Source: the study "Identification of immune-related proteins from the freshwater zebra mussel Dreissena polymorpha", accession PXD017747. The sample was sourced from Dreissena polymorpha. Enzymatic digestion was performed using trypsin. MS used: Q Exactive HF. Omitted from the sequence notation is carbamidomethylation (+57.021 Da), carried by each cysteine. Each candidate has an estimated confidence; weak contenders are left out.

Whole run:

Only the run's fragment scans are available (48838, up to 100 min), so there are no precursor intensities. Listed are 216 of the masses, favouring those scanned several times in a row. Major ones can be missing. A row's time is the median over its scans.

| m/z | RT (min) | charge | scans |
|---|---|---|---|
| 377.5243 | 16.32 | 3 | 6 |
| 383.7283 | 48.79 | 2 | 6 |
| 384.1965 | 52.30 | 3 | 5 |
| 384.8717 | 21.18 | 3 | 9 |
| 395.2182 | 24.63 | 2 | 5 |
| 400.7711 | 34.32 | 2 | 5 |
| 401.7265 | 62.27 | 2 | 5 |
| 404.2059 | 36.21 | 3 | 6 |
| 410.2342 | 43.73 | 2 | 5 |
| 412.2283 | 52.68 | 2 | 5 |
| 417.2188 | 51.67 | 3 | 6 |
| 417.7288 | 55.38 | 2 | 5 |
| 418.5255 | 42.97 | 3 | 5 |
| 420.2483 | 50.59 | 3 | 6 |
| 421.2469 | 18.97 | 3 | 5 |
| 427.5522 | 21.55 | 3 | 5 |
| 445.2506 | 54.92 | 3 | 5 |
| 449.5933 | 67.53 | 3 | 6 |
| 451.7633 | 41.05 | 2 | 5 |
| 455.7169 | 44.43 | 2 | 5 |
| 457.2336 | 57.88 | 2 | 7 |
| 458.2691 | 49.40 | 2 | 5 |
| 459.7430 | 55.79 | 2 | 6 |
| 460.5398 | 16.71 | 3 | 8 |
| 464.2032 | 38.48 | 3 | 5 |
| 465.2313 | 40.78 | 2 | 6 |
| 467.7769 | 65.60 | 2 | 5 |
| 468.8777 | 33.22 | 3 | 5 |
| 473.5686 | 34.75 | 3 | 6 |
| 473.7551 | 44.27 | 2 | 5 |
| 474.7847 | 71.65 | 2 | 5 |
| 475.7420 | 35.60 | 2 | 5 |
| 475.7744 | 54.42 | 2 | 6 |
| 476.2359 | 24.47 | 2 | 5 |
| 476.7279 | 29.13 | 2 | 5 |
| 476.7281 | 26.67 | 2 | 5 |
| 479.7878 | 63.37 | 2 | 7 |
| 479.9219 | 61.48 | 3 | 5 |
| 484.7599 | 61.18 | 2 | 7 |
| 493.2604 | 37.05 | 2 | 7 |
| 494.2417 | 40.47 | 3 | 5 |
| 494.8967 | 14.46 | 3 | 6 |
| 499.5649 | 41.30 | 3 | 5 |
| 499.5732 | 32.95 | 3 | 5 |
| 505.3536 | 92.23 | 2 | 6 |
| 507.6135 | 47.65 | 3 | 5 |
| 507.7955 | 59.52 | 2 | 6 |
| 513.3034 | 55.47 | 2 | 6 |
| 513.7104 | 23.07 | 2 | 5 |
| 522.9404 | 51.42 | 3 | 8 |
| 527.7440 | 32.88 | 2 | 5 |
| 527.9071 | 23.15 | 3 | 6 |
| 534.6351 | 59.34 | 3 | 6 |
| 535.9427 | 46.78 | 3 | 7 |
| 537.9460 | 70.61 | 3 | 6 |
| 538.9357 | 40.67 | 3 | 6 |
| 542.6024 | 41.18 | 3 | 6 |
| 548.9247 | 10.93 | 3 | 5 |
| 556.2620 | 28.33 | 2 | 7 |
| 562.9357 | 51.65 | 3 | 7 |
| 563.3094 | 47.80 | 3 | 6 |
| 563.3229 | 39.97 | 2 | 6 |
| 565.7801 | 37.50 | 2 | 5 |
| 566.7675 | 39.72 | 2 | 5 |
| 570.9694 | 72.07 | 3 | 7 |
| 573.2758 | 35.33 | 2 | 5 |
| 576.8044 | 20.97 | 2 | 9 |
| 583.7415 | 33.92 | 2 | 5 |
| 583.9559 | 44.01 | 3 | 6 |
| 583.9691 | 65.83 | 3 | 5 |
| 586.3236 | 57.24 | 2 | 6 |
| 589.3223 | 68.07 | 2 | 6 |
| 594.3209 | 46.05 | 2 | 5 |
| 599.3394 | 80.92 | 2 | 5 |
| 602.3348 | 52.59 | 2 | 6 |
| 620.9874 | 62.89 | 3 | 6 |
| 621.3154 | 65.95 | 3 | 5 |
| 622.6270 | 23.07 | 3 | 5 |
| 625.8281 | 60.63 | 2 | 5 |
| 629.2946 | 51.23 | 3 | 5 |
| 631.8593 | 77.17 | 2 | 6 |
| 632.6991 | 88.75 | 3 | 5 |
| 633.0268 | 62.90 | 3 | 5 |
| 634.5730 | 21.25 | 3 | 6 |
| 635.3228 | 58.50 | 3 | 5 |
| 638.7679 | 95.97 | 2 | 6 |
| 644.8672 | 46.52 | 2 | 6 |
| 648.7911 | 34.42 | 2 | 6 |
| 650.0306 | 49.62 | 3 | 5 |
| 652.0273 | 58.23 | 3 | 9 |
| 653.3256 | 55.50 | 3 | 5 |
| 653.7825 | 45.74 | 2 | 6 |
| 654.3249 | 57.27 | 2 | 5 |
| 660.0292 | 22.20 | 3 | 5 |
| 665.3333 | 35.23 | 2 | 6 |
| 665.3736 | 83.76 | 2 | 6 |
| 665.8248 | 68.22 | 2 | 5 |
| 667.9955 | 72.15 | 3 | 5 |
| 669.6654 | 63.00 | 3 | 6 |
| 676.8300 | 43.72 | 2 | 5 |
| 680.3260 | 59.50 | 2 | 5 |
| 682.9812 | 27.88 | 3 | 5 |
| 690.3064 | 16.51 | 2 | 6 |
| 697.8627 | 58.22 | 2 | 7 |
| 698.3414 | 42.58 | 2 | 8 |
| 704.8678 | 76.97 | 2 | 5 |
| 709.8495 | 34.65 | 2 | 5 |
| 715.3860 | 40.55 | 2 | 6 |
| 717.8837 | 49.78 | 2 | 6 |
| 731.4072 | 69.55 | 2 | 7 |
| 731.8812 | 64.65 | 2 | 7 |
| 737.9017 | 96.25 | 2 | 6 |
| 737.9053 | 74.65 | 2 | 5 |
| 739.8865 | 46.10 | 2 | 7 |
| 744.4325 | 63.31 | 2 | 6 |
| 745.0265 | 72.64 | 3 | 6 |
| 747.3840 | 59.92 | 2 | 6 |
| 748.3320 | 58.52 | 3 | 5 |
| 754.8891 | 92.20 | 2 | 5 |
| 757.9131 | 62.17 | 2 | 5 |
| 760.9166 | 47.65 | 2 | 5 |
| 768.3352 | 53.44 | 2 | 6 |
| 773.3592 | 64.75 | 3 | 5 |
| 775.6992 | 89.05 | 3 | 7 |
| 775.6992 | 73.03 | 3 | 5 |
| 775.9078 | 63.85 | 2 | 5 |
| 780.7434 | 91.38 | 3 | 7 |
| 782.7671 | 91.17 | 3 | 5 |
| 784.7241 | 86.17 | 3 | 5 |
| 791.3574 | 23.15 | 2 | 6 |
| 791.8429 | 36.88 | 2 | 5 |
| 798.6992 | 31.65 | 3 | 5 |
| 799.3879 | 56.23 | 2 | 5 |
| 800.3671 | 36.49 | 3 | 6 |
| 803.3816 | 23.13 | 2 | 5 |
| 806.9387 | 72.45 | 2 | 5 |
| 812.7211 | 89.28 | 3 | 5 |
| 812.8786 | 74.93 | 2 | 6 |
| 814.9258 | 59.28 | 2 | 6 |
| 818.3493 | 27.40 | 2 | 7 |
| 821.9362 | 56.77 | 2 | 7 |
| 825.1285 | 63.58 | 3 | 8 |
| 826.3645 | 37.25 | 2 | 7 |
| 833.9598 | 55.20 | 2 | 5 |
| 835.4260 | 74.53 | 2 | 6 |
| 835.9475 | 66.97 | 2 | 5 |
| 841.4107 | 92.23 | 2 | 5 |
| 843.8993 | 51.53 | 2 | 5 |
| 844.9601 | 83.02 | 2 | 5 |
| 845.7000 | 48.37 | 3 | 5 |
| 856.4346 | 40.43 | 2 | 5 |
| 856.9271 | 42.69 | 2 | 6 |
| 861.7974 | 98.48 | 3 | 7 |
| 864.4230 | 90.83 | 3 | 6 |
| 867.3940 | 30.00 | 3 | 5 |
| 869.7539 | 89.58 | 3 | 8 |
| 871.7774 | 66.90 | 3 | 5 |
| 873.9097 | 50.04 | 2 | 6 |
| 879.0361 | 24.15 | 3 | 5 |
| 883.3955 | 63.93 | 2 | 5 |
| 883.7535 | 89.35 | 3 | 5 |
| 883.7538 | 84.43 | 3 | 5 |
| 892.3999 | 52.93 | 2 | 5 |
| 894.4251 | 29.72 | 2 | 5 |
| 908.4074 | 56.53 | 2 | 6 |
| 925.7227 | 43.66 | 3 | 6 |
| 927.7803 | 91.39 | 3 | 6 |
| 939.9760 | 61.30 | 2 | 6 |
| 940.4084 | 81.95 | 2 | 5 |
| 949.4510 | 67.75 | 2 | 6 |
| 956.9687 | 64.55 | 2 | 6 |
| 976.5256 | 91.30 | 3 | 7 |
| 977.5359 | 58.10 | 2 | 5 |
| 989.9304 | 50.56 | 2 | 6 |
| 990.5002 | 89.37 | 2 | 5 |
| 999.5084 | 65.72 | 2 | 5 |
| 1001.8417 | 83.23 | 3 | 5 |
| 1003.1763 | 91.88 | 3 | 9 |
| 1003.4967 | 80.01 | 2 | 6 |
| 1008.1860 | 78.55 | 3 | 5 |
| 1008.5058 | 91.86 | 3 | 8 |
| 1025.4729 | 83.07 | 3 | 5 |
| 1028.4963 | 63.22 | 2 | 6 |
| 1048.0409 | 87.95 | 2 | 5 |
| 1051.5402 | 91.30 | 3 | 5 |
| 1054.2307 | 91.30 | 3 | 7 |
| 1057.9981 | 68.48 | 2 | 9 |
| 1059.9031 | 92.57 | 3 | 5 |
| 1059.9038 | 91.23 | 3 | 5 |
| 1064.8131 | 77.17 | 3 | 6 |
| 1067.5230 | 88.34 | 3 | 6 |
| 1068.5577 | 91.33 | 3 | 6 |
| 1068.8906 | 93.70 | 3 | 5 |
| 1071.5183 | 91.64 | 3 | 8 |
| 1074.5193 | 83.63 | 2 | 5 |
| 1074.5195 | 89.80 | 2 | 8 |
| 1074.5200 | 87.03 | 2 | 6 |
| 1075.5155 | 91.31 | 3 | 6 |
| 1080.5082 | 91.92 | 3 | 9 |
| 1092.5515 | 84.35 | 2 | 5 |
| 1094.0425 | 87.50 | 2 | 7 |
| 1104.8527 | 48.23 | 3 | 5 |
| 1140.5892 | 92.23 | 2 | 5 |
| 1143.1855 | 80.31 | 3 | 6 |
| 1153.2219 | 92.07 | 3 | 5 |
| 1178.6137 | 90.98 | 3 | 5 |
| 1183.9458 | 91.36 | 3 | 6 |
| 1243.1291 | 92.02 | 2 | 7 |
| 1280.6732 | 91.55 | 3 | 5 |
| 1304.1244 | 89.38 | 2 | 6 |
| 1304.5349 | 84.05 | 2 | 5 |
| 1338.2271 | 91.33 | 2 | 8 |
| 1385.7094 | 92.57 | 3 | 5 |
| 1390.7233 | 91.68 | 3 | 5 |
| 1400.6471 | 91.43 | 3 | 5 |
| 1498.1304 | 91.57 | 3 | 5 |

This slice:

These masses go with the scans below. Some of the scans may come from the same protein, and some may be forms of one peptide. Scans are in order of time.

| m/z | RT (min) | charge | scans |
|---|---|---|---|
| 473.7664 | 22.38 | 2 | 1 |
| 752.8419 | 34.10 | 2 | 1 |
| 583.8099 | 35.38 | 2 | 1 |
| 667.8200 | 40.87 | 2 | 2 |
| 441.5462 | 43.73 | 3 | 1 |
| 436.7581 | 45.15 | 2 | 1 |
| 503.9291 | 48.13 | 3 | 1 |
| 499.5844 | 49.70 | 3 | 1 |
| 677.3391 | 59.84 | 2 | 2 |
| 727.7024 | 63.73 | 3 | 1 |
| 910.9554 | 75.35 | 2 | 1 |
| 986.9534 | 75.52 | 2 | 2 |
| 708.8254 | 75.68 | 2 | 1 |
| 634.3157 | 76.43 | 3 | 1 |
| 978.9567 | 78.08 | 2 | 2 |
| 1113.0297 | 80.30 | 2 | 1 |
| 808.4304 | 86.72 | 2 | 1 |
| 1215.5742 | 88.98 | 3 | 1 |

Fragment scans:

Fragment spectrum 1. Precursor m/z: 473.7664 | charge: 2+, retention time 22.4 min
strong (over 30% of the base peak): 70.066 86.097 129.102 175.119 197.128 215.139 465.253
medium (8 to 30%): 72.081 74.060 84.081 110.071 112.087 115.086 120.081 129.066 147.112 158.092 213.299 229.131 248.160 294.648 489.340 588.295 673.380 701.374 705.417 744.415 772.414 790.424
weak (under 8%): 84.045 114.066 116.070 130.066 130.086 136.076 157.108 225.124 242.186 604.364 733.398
Annotated peaks: -
First choice: no reliable match

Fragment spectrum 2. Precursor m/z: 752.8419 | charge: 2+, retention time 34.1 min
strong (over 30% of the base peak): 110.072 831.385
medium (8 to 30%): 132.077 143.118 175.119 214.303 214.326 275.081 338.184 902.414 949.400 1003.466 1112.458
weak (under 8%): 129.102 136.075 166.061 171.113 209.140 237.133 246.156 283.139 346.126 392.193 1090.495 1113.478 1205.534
Annotated peaks: 175.119 [y_1+ +R], 246.156 [y_2+ +A], 831.385 [y_7+], 902.414 [y_8+ +A], 1003.466 [y_9+ +T], 1090.495 [y_10+ +S], 1205.534 [y_11+ +D], 171.113 [b_2+ +GL], 1112.458 [b_11-H2O+], 143.118 [a_2+]
First choice: GLEDSTAPETEEAR
Match confidence: 0.99

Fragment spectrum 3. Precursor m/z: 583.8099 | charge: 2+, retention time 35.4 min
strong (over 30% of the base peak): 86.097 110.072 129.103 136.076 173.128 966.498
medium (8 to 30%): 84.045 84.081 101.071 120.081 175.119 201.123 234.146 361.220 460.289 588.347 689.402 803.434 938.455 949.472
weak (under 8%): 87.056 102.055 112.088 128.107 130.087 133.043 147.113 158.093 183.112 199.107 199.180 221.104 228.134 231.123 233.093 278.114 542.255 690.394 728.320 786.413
Annotated peaks: 175.119 [y_1+ +R], 361.220 [y_3+ +SV], 460.289 [y_4+ +V], 588.347 [y_5+ +Q], 689.402 [y_6+ +T], 803.434 [y_7+ +N], 966.498 [y_8+ +Y], 201.123 [b_2+ +TV], 158.093 [y_1-NH3+], 786.413 [y_7-NH3+], 949.472 [y_8-NH3+], 183.112 [b_2-H2O+], 173.128 [a_2+], 228.134 [int. QV], 278.114 [int. YN], 84.045 [Imm-Q-NH3], 87.056 [Imm-N], 101.071 [Imm-Q], 112.088 [Imm-R-NH3], 136.076 [Imm-Y]
First choice: TVYNTQVSVR
Match confidence: 0.99

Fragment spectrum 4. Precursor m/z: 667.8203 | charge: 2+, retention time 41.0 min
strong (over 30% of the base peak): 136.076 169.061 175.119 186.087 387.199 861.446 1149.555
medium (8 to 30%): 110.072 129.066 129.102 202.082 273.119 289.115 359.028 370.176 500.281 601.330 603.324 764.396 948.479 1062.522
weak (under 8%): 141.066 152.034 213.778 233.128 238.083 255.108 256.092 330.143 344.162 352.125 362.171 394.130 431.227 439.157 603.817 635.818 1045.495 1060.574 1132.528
Annotated peaks: 175.119 [y_1+ +R], 387.199 [y_3+ +PD], 500.281 [y_4+ +L], 601.330 [y_5+ +T], 764.396 [y_6+ +Y], 861.446 [y_7+ +P], 431.227 [y_7++], 948.479 [y_8+ +S], 1062.522 [y_9+ +N], 1149.555 [y_10+ +S], 186.087 [b_2+ +GQ], 273.119 [b_3+ +S], 1045.495 [b_10+], 370.176 [y_3-NH3+], 1132.528 [y_10-NH3+], 169.061 [b_2-NH3+], 255.108 [b_3-H2O+], 256.092 [b_3-NH3+], 202.082 [int. SN], 289.115 [int. SNS], 330.143 [int. QSN], 344.162 [int. PYT-H2O], 362.171 [int. PYT], 136.076 [Imm-Y]
First choice: GQSNSPYTLPDR
Match confidence: 0.99

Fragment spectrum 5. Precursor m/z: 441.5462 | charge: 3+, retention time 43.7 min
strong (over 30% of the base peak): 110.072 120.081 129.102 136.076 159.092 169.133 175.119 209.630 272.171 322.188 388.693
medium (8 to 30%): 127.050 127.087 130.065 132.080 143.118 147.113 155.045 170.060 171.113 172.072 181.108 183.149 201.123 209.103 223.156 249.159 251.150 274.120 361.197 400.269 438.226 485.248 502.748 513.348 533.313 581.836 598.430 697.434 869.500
Annotated peaks: 175.119 [y_1+ +R], 209.630 [y_3++ +SR], 388.693 [y_6++ +WGD], 438.226 [y_7++ +V], 502.748 [y_8++ +E], 172.072 [b_2+ +GN], 155.045 [b_2-NH3+], 120.081 [Imm-F], 159.092 [Imm-W]
First choice: GNFEVWGDSRR
Match confidence: 0.99

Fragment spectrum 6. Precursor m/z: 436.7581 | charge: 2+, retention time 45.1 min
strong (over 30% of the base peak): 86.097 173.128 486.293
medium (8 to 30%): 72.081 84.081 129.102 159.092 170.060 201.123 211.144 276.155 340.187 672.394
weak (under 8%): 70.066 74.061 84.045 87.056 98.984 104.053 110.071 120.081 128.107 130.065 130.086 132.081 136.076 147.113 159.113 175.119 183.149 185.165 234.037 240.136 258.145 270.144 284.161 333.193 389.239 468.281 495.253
Annotated peaks: 147.113 [y_1+ +K], 276.155 [y_2+ +E], 389.239 [y_3+ +L], 486.293 [y_4+ +P], 672.394 [y_6+ +SV], 201.123 [b_2+ +SI], 129.102 [y_1-H2O+], 130.086 [y_1-NH3+], 258.145 [y_2-H2O+], 468.281 [y_4-H2O+], 270.144 [b_3-H2O+], 173.128 [a_2+], 183.149 [int. PL-CO], 211.144 [int. PL], 284.161 [int. SVP], 340.187 [int. PLE], 70.066 [Imm-P], 72.081 [Imm-V], 84.045 [Imm-E-H2O], 84.081 [Imm-K-NH3], 86.097 [Imm-L/I]
First choice: SISVPLEK
Match confidence: 0.99

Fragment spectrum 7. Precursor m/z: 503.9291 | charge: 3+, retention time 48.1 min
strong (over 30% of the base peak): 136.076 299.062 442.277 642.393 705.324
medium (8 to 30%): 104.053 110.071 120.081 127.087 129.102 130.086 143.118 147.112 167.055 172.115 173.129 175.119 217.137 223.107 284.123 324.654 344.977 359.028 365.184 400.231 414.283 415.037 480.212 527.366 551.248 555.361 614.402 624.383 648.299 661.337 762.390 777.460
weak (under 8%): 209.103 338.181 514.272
Annotated peaks: 147.112 [y_1+ +K], 365.184 [y_3+ +SM], 480.212 [y_4+ +D], 551.248 [y_5+ +A], 648.299 [y_6+ +P], 324.654 [y_6++], 705.324 [y_7+ +G], 442.277 [b_4+], 555.361 [b_5+ +L], 642.393 [b_6+ +S], 129.102 [y_1-H2O+], 130.086 [y_1-NH3+], 624.383 [b_6-H2O+], 414.283 [a_4+], 527.366 [a_5+], 614.402 [a_6+], 284.123 [int. PAD], 104.053 [Imm-M], 136.076 [Imm-Y]
First choice: RATLLSYGPADSMK
Match confidence: 0.99

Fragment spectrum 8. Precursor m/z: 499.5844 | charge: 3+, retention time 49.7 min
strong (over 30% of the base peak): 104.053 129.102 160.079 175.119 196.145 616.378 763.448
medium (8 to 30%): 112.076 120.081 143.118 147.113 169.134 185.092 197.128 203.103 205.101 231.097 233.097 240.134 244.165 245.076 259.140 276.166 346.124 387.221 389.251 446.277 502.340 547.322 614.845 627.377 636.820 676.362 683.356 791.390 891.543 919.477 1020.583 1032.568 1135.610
Annotated peaks: 175.119 [y_1+ +R], 276.166 [y_2+ +T], 389.251 [y_3+ +I], 502.340 [y_4+ +L], 616.378 [y_5+ +N], 763.448 [y_6+ +F], 891.543 [y_7+ +K], 446.277 [y_7++], 1020.583 [y_8+ +E], 1135.610 [y_9+ +D], 683.356 [y_11++ +TE], 233.097 [b_2+ +MT], 259.140 [y_2-NH3+], 205.101 [a_2+], 203.103 [int. TE-CO], 231.097 [int. TE], 245.076 [int. ED], 346.124 [int. TED], 104.053 [Imm-M], 120.081 [Imm-F]
First choice: MTEDEKFNLITR
Match confidence: 0.99

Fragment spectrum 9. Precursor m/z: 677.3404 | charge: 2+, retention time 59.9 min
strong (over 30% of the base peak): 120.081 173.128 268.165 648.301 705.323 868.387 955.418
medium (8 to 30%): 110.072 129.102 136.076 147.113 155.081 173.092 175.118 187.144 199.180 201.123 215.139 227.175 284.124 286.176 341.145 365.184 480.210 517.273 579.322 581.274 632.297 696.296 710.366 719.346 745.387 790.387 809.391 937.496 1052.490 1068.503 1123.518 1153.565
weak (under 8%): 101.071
Compared with scan 7, this peptide measures about 156.10 Da lighter. The peaks in common include that scan's y_1+, y_3+, y_4+, y_6+ and y_7+. Shifted by that mass: that scan's b_4+ to 286.176 (b_3+ here).
Annotated peaks: 147.113 [y_1+ +K], 365.184 [y_3+ +SM], 480.210 [y_4+ +D], 648.301 [y_6+ +PA], 705.323 [y_7+ +G], 868.387 [y_8+ +Y], 955.418 [y_9+ +S], 1068.503 [y_10+ +L], 173.092 [b_2+ +AT], 286.176 [b_3+ +L], 129.102 [y_1-H2O+], 155.081 [b_2-H2O+], 268.165 [b_3-H2O+], 173.128 [int. LS-CO], 187.144 [int. TL-CO], 199.180 [int. LL-CO], 201.123 [int. LS], 215.139 [int. TL], 227.175 [int. LL], 284.124 [int. PAD], 341.145 [int. GPAD], 136.076 [Imm-Y]
First choice: ATLLSYGPADSMK
Match confidence: 0.99
Probably co-isolated: RYPGGSTAFDAVIDGTTM(+15.99)R (3+), giving 175.118 [y_1+], 581.274 [y_5+], 696.296 [y_6+], 719.346 [b_7+], 790.387 [b_8+], 1123.518 [b_11+]

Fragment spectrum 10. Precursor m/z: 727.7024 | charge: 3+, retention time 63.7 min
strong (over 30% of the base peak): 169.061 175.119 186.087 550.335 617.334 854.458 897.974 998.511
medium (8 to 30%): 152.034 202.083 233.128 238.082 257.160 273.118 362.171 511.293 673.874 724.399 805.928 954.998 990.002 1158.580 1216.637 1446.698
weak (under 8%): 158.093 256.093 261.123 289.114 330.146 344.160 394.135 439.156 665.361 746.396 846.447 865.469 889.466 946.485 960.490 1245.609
Relative to scan 4, this peptide measures about 846.46 Da heavier. The peaks in common include scan 4's b_2+, b_3+ and y_1+. Shifted by that mass, divided by the ion's charge: that scan's y_7++ to 854.458 (y_14++ here).
Annotated peaks: 175.119 [y_1+ +R], 550.335 [y_4+ +YIV], 665.361 [y_5+ +D], 511.293 [y_8++ +RTV], 617.334 [y_10++ +PD], 673.874 [y_11++ +L], 724.399 [y_12++ +T], 805.928 [y_13++ +Y], 854.458 [y_14++ +P], 897.974 [y_15++ +S], 954.998 [y_16++ +N], 998.511 [y_17++ +S], 186.087 [b_2+ +GQ], 273.118 [b_3+ +S], 257.160 [y_2-NH3+], 1216.637 [y_10-NH3+], 889.466 [y_15-NH3++], 946.485 [y_16-NH3++], 990.002 [y_17-NH3++], 169.061 [b_2-NH3+], 256.093 [b_3-NH3+], 158.093 [a_2+], 202.083 [int. SN], 233.128 [int. PY-CO], 261.123 [int. PY], 289.114 [int. SNS], 344.160 [int. PYT-H2O], 362.171 [int. PYT]
First choice: GQSNSPYTLPDRTVDYIVR
Match confidence: 0.99

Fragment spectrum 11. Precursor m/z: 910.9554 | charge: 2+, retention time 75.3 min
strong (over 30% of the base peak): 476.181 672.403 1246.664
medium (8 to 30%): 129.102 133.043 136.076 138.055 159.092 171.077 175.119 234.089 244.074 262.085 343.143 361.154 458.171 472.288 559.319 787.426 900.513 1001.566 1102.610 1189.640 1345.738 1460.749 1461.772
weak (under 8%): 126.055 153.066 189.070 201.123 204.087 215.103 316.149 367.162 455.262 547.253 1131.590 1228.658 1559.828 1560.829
Annotated peaks: 175.119 [y_1+ +R], 472.288 [y_4+ +PLS], 559.319 [y_5+ +S], 672.403 [y_6+ +L], 787.426 [y_7+ +D], 900.513 [y_8+ +L], 1001.566 [y_9+ +T], 1102.610 [y_10+ +T], 1189.640 [y_11+ +S], 1246.664 [y_12+ +G], 1345.738 [y_13+ +V], 1460.749 [y_14+ +D], 1559.828 [y_15+ +V], 262.085 [b_2+ +CT], 361.154 [b_3+ +V], 476.181 [b_4+ +D], 455.262 [y_4-NH3+], 1228.658 [y_12-H2O+], 244.074 [b_2-H2O+], 343.143 [b_3-H2O+], 458.171 [b_4-H2O+], 133.043 [a_1+], 234.089 [a_2+], 201.123 [int. TV], 215.103 [int. VD], 316.149 [int. TVD], 1560.829 [y_15+ 13C]
First choice: CTVDVGSTTLDLSPLSR
Match confidence: 0.99

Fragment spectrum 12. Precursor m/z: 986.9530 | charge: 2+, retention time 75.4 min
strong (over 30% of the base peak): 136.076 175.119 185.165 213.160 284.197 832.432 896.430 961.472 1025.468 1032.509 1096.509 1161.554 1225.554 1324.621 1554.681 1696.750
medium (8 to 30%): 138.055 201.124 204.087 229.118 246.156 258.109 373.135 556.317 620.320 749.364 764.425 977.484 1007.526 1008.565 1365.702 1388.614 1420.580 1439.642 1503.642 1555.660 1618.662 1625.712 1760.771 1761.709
Annotated peaks: 175.119 [y_1+ +R], 246.156 [y_2+ +A], 620.320 [y_5+ +M(+15.99)NL], 749.364 [y_6+ +E], 896.430 [y_7+ +F], 1025.468 [y_8+ +E], 1096.509 [y_9+ +A], 1225.554 [y_10+ +E], 1388.614 [y_11+ +Y], 1503.642 [y_12+ +D], 1618.662 [y_13+ +D], 213.160 [b_2+ +IV], 284.197 [b_3+ +A], 556.317 [y_5-CH4SO+], 832.432 [y_7-CH4SO+], 961.472 [y_8-CH4SO+], 1032.509 [y_9-CH4SO+], 1161.554 [y_10-CH4SO+], 1324.621 [y_11-CH4SO+], 1439.642 [y_12-CH4SO+], 1625.712 [y_14-CH4SO+], 1696.750 [y_15-CH4SO+], 185.165 [a_2+], 258.109 [int. AAD], 373.135 [int. AADD], 136.076 [Imm-Y]
First choice: IVAADDYEAEFEM(+15.99)NLAR
Match confidence: 0.99

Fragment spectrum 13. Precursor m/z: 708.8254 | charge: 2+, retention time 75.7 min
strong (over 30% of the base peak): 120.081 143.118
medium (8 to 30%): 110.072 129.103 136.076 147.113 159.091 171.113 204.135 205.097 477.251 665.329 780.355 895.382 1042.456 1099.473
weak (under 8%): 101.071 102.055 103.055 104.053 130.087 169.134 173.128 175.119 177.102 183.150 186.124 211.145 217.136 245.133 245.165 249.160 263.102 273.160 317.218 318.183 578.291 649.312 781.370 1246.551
Annotated peaks: 147.113 [y_1+ +K], 204.135 [y_2+ +G], 317.218 [y_3+ +I], 477.251 [y_4+ +C], 578.291 [y_5+ +T], 665.329 [y_6+ +S], 780.355 [y_7+ +D], 895.382 [y_8+ +D], 1042.456 [y_9+ +F], 1099.473 [y_10+ +G], 1246.551 [y_11+ +F], 171.113 [b_2+ +GI], 318.183 [b_3+ +F], 129.103 [y_1-H2O+], 130.087 [y_1-NH3+], 186.124 [y_2-H2O+], 143.118 [a_2+], 177.102 [int. FG-CO], 205.097 [int. FG], 263.102 [int. FD], 120.081 [Imm-F]
First choice: GIFGFDDSTCIGK
Match confidence: 0.99

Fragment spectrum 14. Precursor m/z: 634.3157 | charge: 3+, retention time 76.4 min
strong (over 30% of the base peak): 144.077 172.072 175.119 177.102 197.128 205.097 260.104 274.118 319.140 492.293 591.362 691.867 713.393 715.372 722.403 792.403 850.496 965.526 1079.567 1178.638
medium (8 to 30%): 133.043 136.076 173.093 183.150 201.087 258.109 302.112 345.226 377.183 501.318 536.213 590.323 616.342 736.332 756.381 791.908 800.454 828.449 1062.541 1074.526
Annotated peaks: 175.119 [y_1+ +R], 345.226 [y_3+ +GL], 492.293 [y_4+ +F], 591.362 [y_5+ +V], 722.403 [y_6+ +M], 850.496 [y_7+ +K], 965.526 [y_8+ +D], 1079.567 [y_9+ +N], 1178.638 [y_10+ +V], 691.867 [y_12++ +GF], 756.381 [y_13++ +E], 791.908 [y_14++ +A], 172.072 [b_2+ +NG], 319.140 [b_3+ +F], 1062.541 [y_9-NH3+], 302.112 [b_3-NH3+], 144.077 [a_2+], 173.093 [int. AE-CO], 177.102 [int. GF-CO], 201.087 [int. AE], 205.097 [int. GF], 258.109 [int. AEG], 792.403 [y_14++ 13C]
First choice: NGFAEGFVNDKMVFGLR
Match confidence: 0.99

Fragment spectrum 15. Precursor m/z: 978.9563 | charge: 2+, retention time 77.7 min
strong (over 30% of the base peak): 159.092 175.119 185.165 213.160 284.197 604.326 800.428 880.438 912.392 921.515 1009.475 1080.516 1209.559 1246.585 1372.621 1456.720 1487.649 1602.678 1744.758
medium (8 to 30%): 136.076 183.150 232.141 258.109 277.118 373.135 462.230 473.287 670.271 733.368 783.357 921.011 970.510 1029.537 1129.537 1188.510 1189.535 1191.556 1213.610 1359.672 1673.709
Against scan 12, the neutral mass is about 15.99 Da lighter. Recurring here: scan 12's b_2+, b_3+ and y_1+. Shifted by that mass: scan 12's y_5+ to 604.326, y_6+ to 733.368, y_7+ to 880.438, y_8+ to 1009.475, y_9+ to 1080.516.
Annotated peaks: 175.119 [y_1+ +R], 473.287 [y_4+ +NLA], 604.326 [y_5+ +M], 733.368 [y_6+ +E], 880.438 [y_7+ +F], 1009.475 [y_8+ +E], 1080.516 [y_9+ +A], 1209.559 [y_10+ +E], 1372.621 [y_11+ +Y], 1487.649 [y_12+ +D], 1602.678 [y_13+ +D], 1673.709 [y_14+ +A], 1744.758 [y_15+ +A], 213.160 [b_2+ +IV], 284.197 [b_3+ +A], 1191.556 [y_10-H2O+], 185.165 [a_2+], 258.109 [int. AAD], 277.118 [int. EF], 373.135 [int. AADD], 136.076 [Imm-Y]
First choice: IVAADDYEAEFEMNLAR
Match confidence: 0.99

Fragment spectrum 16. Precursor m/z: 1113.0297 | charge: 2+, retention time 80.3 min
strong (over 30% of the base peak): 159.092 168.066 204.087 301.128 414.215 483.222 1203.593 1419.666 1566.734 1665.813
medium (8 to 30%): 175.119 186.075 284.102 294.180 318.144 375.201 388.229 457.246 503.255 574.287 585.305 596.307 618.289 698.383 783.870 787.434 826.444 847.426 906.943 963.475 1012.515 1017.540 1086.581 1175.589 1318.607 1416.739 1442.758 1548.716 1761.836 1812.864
Annotated peaks: 294.180 [y_2+ +FK], 457.246 [y_3+ +Y], 585.305 [y_4+ +Q], 698.383 [y_5+ +I], 826.444 [y_6+ +Q], 1012.515 [y_7+ +W], 1175.589 [y_8+ +Y], 1416.739 [y_10+ +LQ], 1761.836 [y_13+ +SEE], 318.144 [b_3-H2O+], 159.092 [Imm-W]
First choice: FSTQSEELQYWQIQYFK
Match confidence: 0.99

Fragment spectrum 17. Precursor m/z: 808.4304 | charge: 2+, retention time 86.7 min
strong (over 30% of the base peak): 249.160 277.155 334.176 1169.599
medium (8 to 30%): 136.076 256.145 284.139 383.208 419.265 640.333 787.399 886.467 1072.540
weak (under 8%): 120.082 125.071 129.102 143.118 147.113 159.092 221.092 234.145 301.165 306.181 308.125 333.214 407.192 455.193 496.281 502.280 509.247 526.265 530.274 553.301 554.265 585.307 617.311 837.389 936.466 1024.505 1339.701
Annotated peaks: 147.113 [y_1+ +K], 234.145 [y_2+ +S], 333.214 [y_3+ +V], 496.281 [y_4+ +Y], 553.301 [y_5+ +G], 640.333 [y_6+ +S], 787.399 [y_7+ +F], 886.467 [y_8+ +V], 1072.540 [y_9+ +W], 1169.599 [y_10+ +P], 585.307 [y_10++], 1339.701 [y_12+ +GL], 277.155 [b_2+ +LY], 334.176 [b_3+ +G], 129.102 [y_1-H2O+], 249.160 [a_2+], 306.181 [a_3+], 221.092 [int. YG], 256.145 [int. PW-CO], 284.139 [int. PW], 308.125 [int. SGY], 383.208 [int. PWV], 407.192 [int. SGYV], 455.193 [int. FSGY], 530.274 [int. PWVF], 617.311 [int. PWVFS], 120.082 [Imm-F], 136.076 [Imm-Y], 159.092 [Imm-W]
First choice: LYGLPWVFSGYVSK
Match confidence: 0.99

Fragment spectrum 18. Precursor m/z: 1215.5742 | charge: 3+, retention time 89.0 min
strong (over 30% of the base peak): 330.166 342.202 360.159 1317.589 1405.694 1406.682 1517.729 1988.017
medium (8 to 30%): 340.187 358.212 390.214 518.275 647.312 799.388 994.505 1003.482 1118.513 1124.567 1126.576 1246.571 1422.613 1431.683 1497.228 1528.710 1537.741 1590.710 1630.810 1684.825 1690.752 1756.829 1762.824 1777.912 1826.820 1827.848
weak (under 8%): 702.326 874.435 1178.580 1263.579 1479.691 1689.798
Annotated peaks: 390.214 [y_3+ +WGK], 518.275 [y_4+ +Q], 1826.820 [y_16+], 1479.691 [y_27++], 360.159 [b_3+ +DML], 1422.613 [y_13-NH3+], 1762.824 [y_16-CH4SO+], 1406.682 [y_26-NH3++], 1689.798 [y_31-H2O++], 330.166 [int. ELS], 340.187 [int. PEL], 342.202 [int. LLD]
First choice: DMLLDPELSSAVDIFGIHYSSTQSNM(+15.99)GSLQWGK selected as M+2
Match confidence: 0.25
Also possible: DMLLDPELSSAVDIFGIHYSSTQSN(+0.98)M(+15.99)GSLQWGK selected as M+1 (prob. 0.25); DMLLDPELSSAVDIFGIHYSSTQ(+0.98)SNM(+15.99)GSLQWGK selected as M+1 (prob. 0.05)

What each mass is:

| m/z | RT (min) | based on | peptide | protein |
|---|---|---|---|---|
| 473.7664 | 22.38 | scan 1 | unlabelled | - |
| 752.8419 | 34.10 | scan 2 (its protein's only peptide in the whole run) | GLEDSTAPETEEAR | N-alpha-acetyltransferase 15, NatA auxiliary subunit (A0A9D4IN35) (rests on one peptide) |
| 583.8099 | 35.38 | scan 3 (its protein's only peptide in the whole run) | TVYNTQVSVR | Uncharacterized protein (A0A9D4HTS2) (rests on one peptide) |
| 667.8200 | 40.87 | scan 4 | GQSNSPYTLPDR | galactosylceramidase (A0A9D4IUG5) |
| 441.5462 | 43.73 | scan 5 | GNFEVWGDSRR | galactosylceramidase (A0A9D4IUG5) |
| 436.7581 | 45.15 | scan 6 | SISVPLEK | Tyrosine--tRNA ligase (A0A9D4HS36) |
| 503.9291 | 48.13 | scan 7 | RATLLSYGPADSMK | galactosylceramidase (A0A9D4IUG5) |
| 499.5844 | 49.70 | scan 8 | MTEDEKFNLITR | Tyrosine--tRNA ligase (A0A9D4HS36) |
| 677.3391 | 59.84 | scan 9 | ATLLSYGPADSMK | galactosylceramidase (A0A9D4IUG5) |
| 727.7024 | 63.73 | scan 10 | GQSNSPYTLPDRTVDYIVR | galactosylceramidase (A0A9D4IUG5) |
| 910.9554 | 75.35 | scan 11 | CTVDVGSTTLDLSPLSR | MRH domain-containing protein (A0A9D4HRB5) |
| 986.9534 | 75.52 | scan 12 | IVAADDYEAEFEM(+15.99)NLAR | galactosylceramidase (A0A9D4IUG5) |
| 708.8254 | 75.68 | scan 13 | GIFGFDDSTCIGK | Tryptophan--tRNA ligase, cytoplasmic (A0A9D4R5M3) |
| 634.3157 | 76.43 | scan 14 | NGFAEGFVNDKMVFGLR | galactosylceramidase (A0A9D4IUG5) |
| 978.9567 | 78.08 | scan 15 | IVAADDYEAEFEMNLAR | galactosylceramidase (A0A9D4IUG5) |
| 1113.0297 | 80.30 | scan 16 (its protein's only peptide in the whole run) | FSTQSEELQYWQIQYFK | Sushi, von Willebrand factor type A, EGF and pentraxin domain-containing protein 1 (A0A9D3Y9H7) (rests on one peptide) |
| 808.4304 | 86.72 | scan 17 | LYGLPWVFSGYVSK | galactosylceramidase (A0A9D4IUG5) |
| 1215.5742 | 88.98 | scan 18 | DMLLDPELSSAVDIFGIHYSSTQSNM(+15.99)GSLQWGK selected as M+2 (only a guess) | galactosylceramidase (A0A9D4IUG5), if the peptide is right |

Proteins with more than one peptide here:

- Scans 4, 5, 7, 9, 10, 12, 14, 15 and 17: 8 peptides of galactosylceramidase (DPMN_165280, A0A9D4IUG5). These scans cover residues 121-153, 199-215, 590-613 and 626-642 of its 672 residues. Scan 18 may belong here too.
- Scans 6 and 8: 2 peptides of Tyrosine--tRNA ligase (DPMN_053343, A0A9D4HS36). These scans cover residues 10-21 and 112-119 of its 359 residues.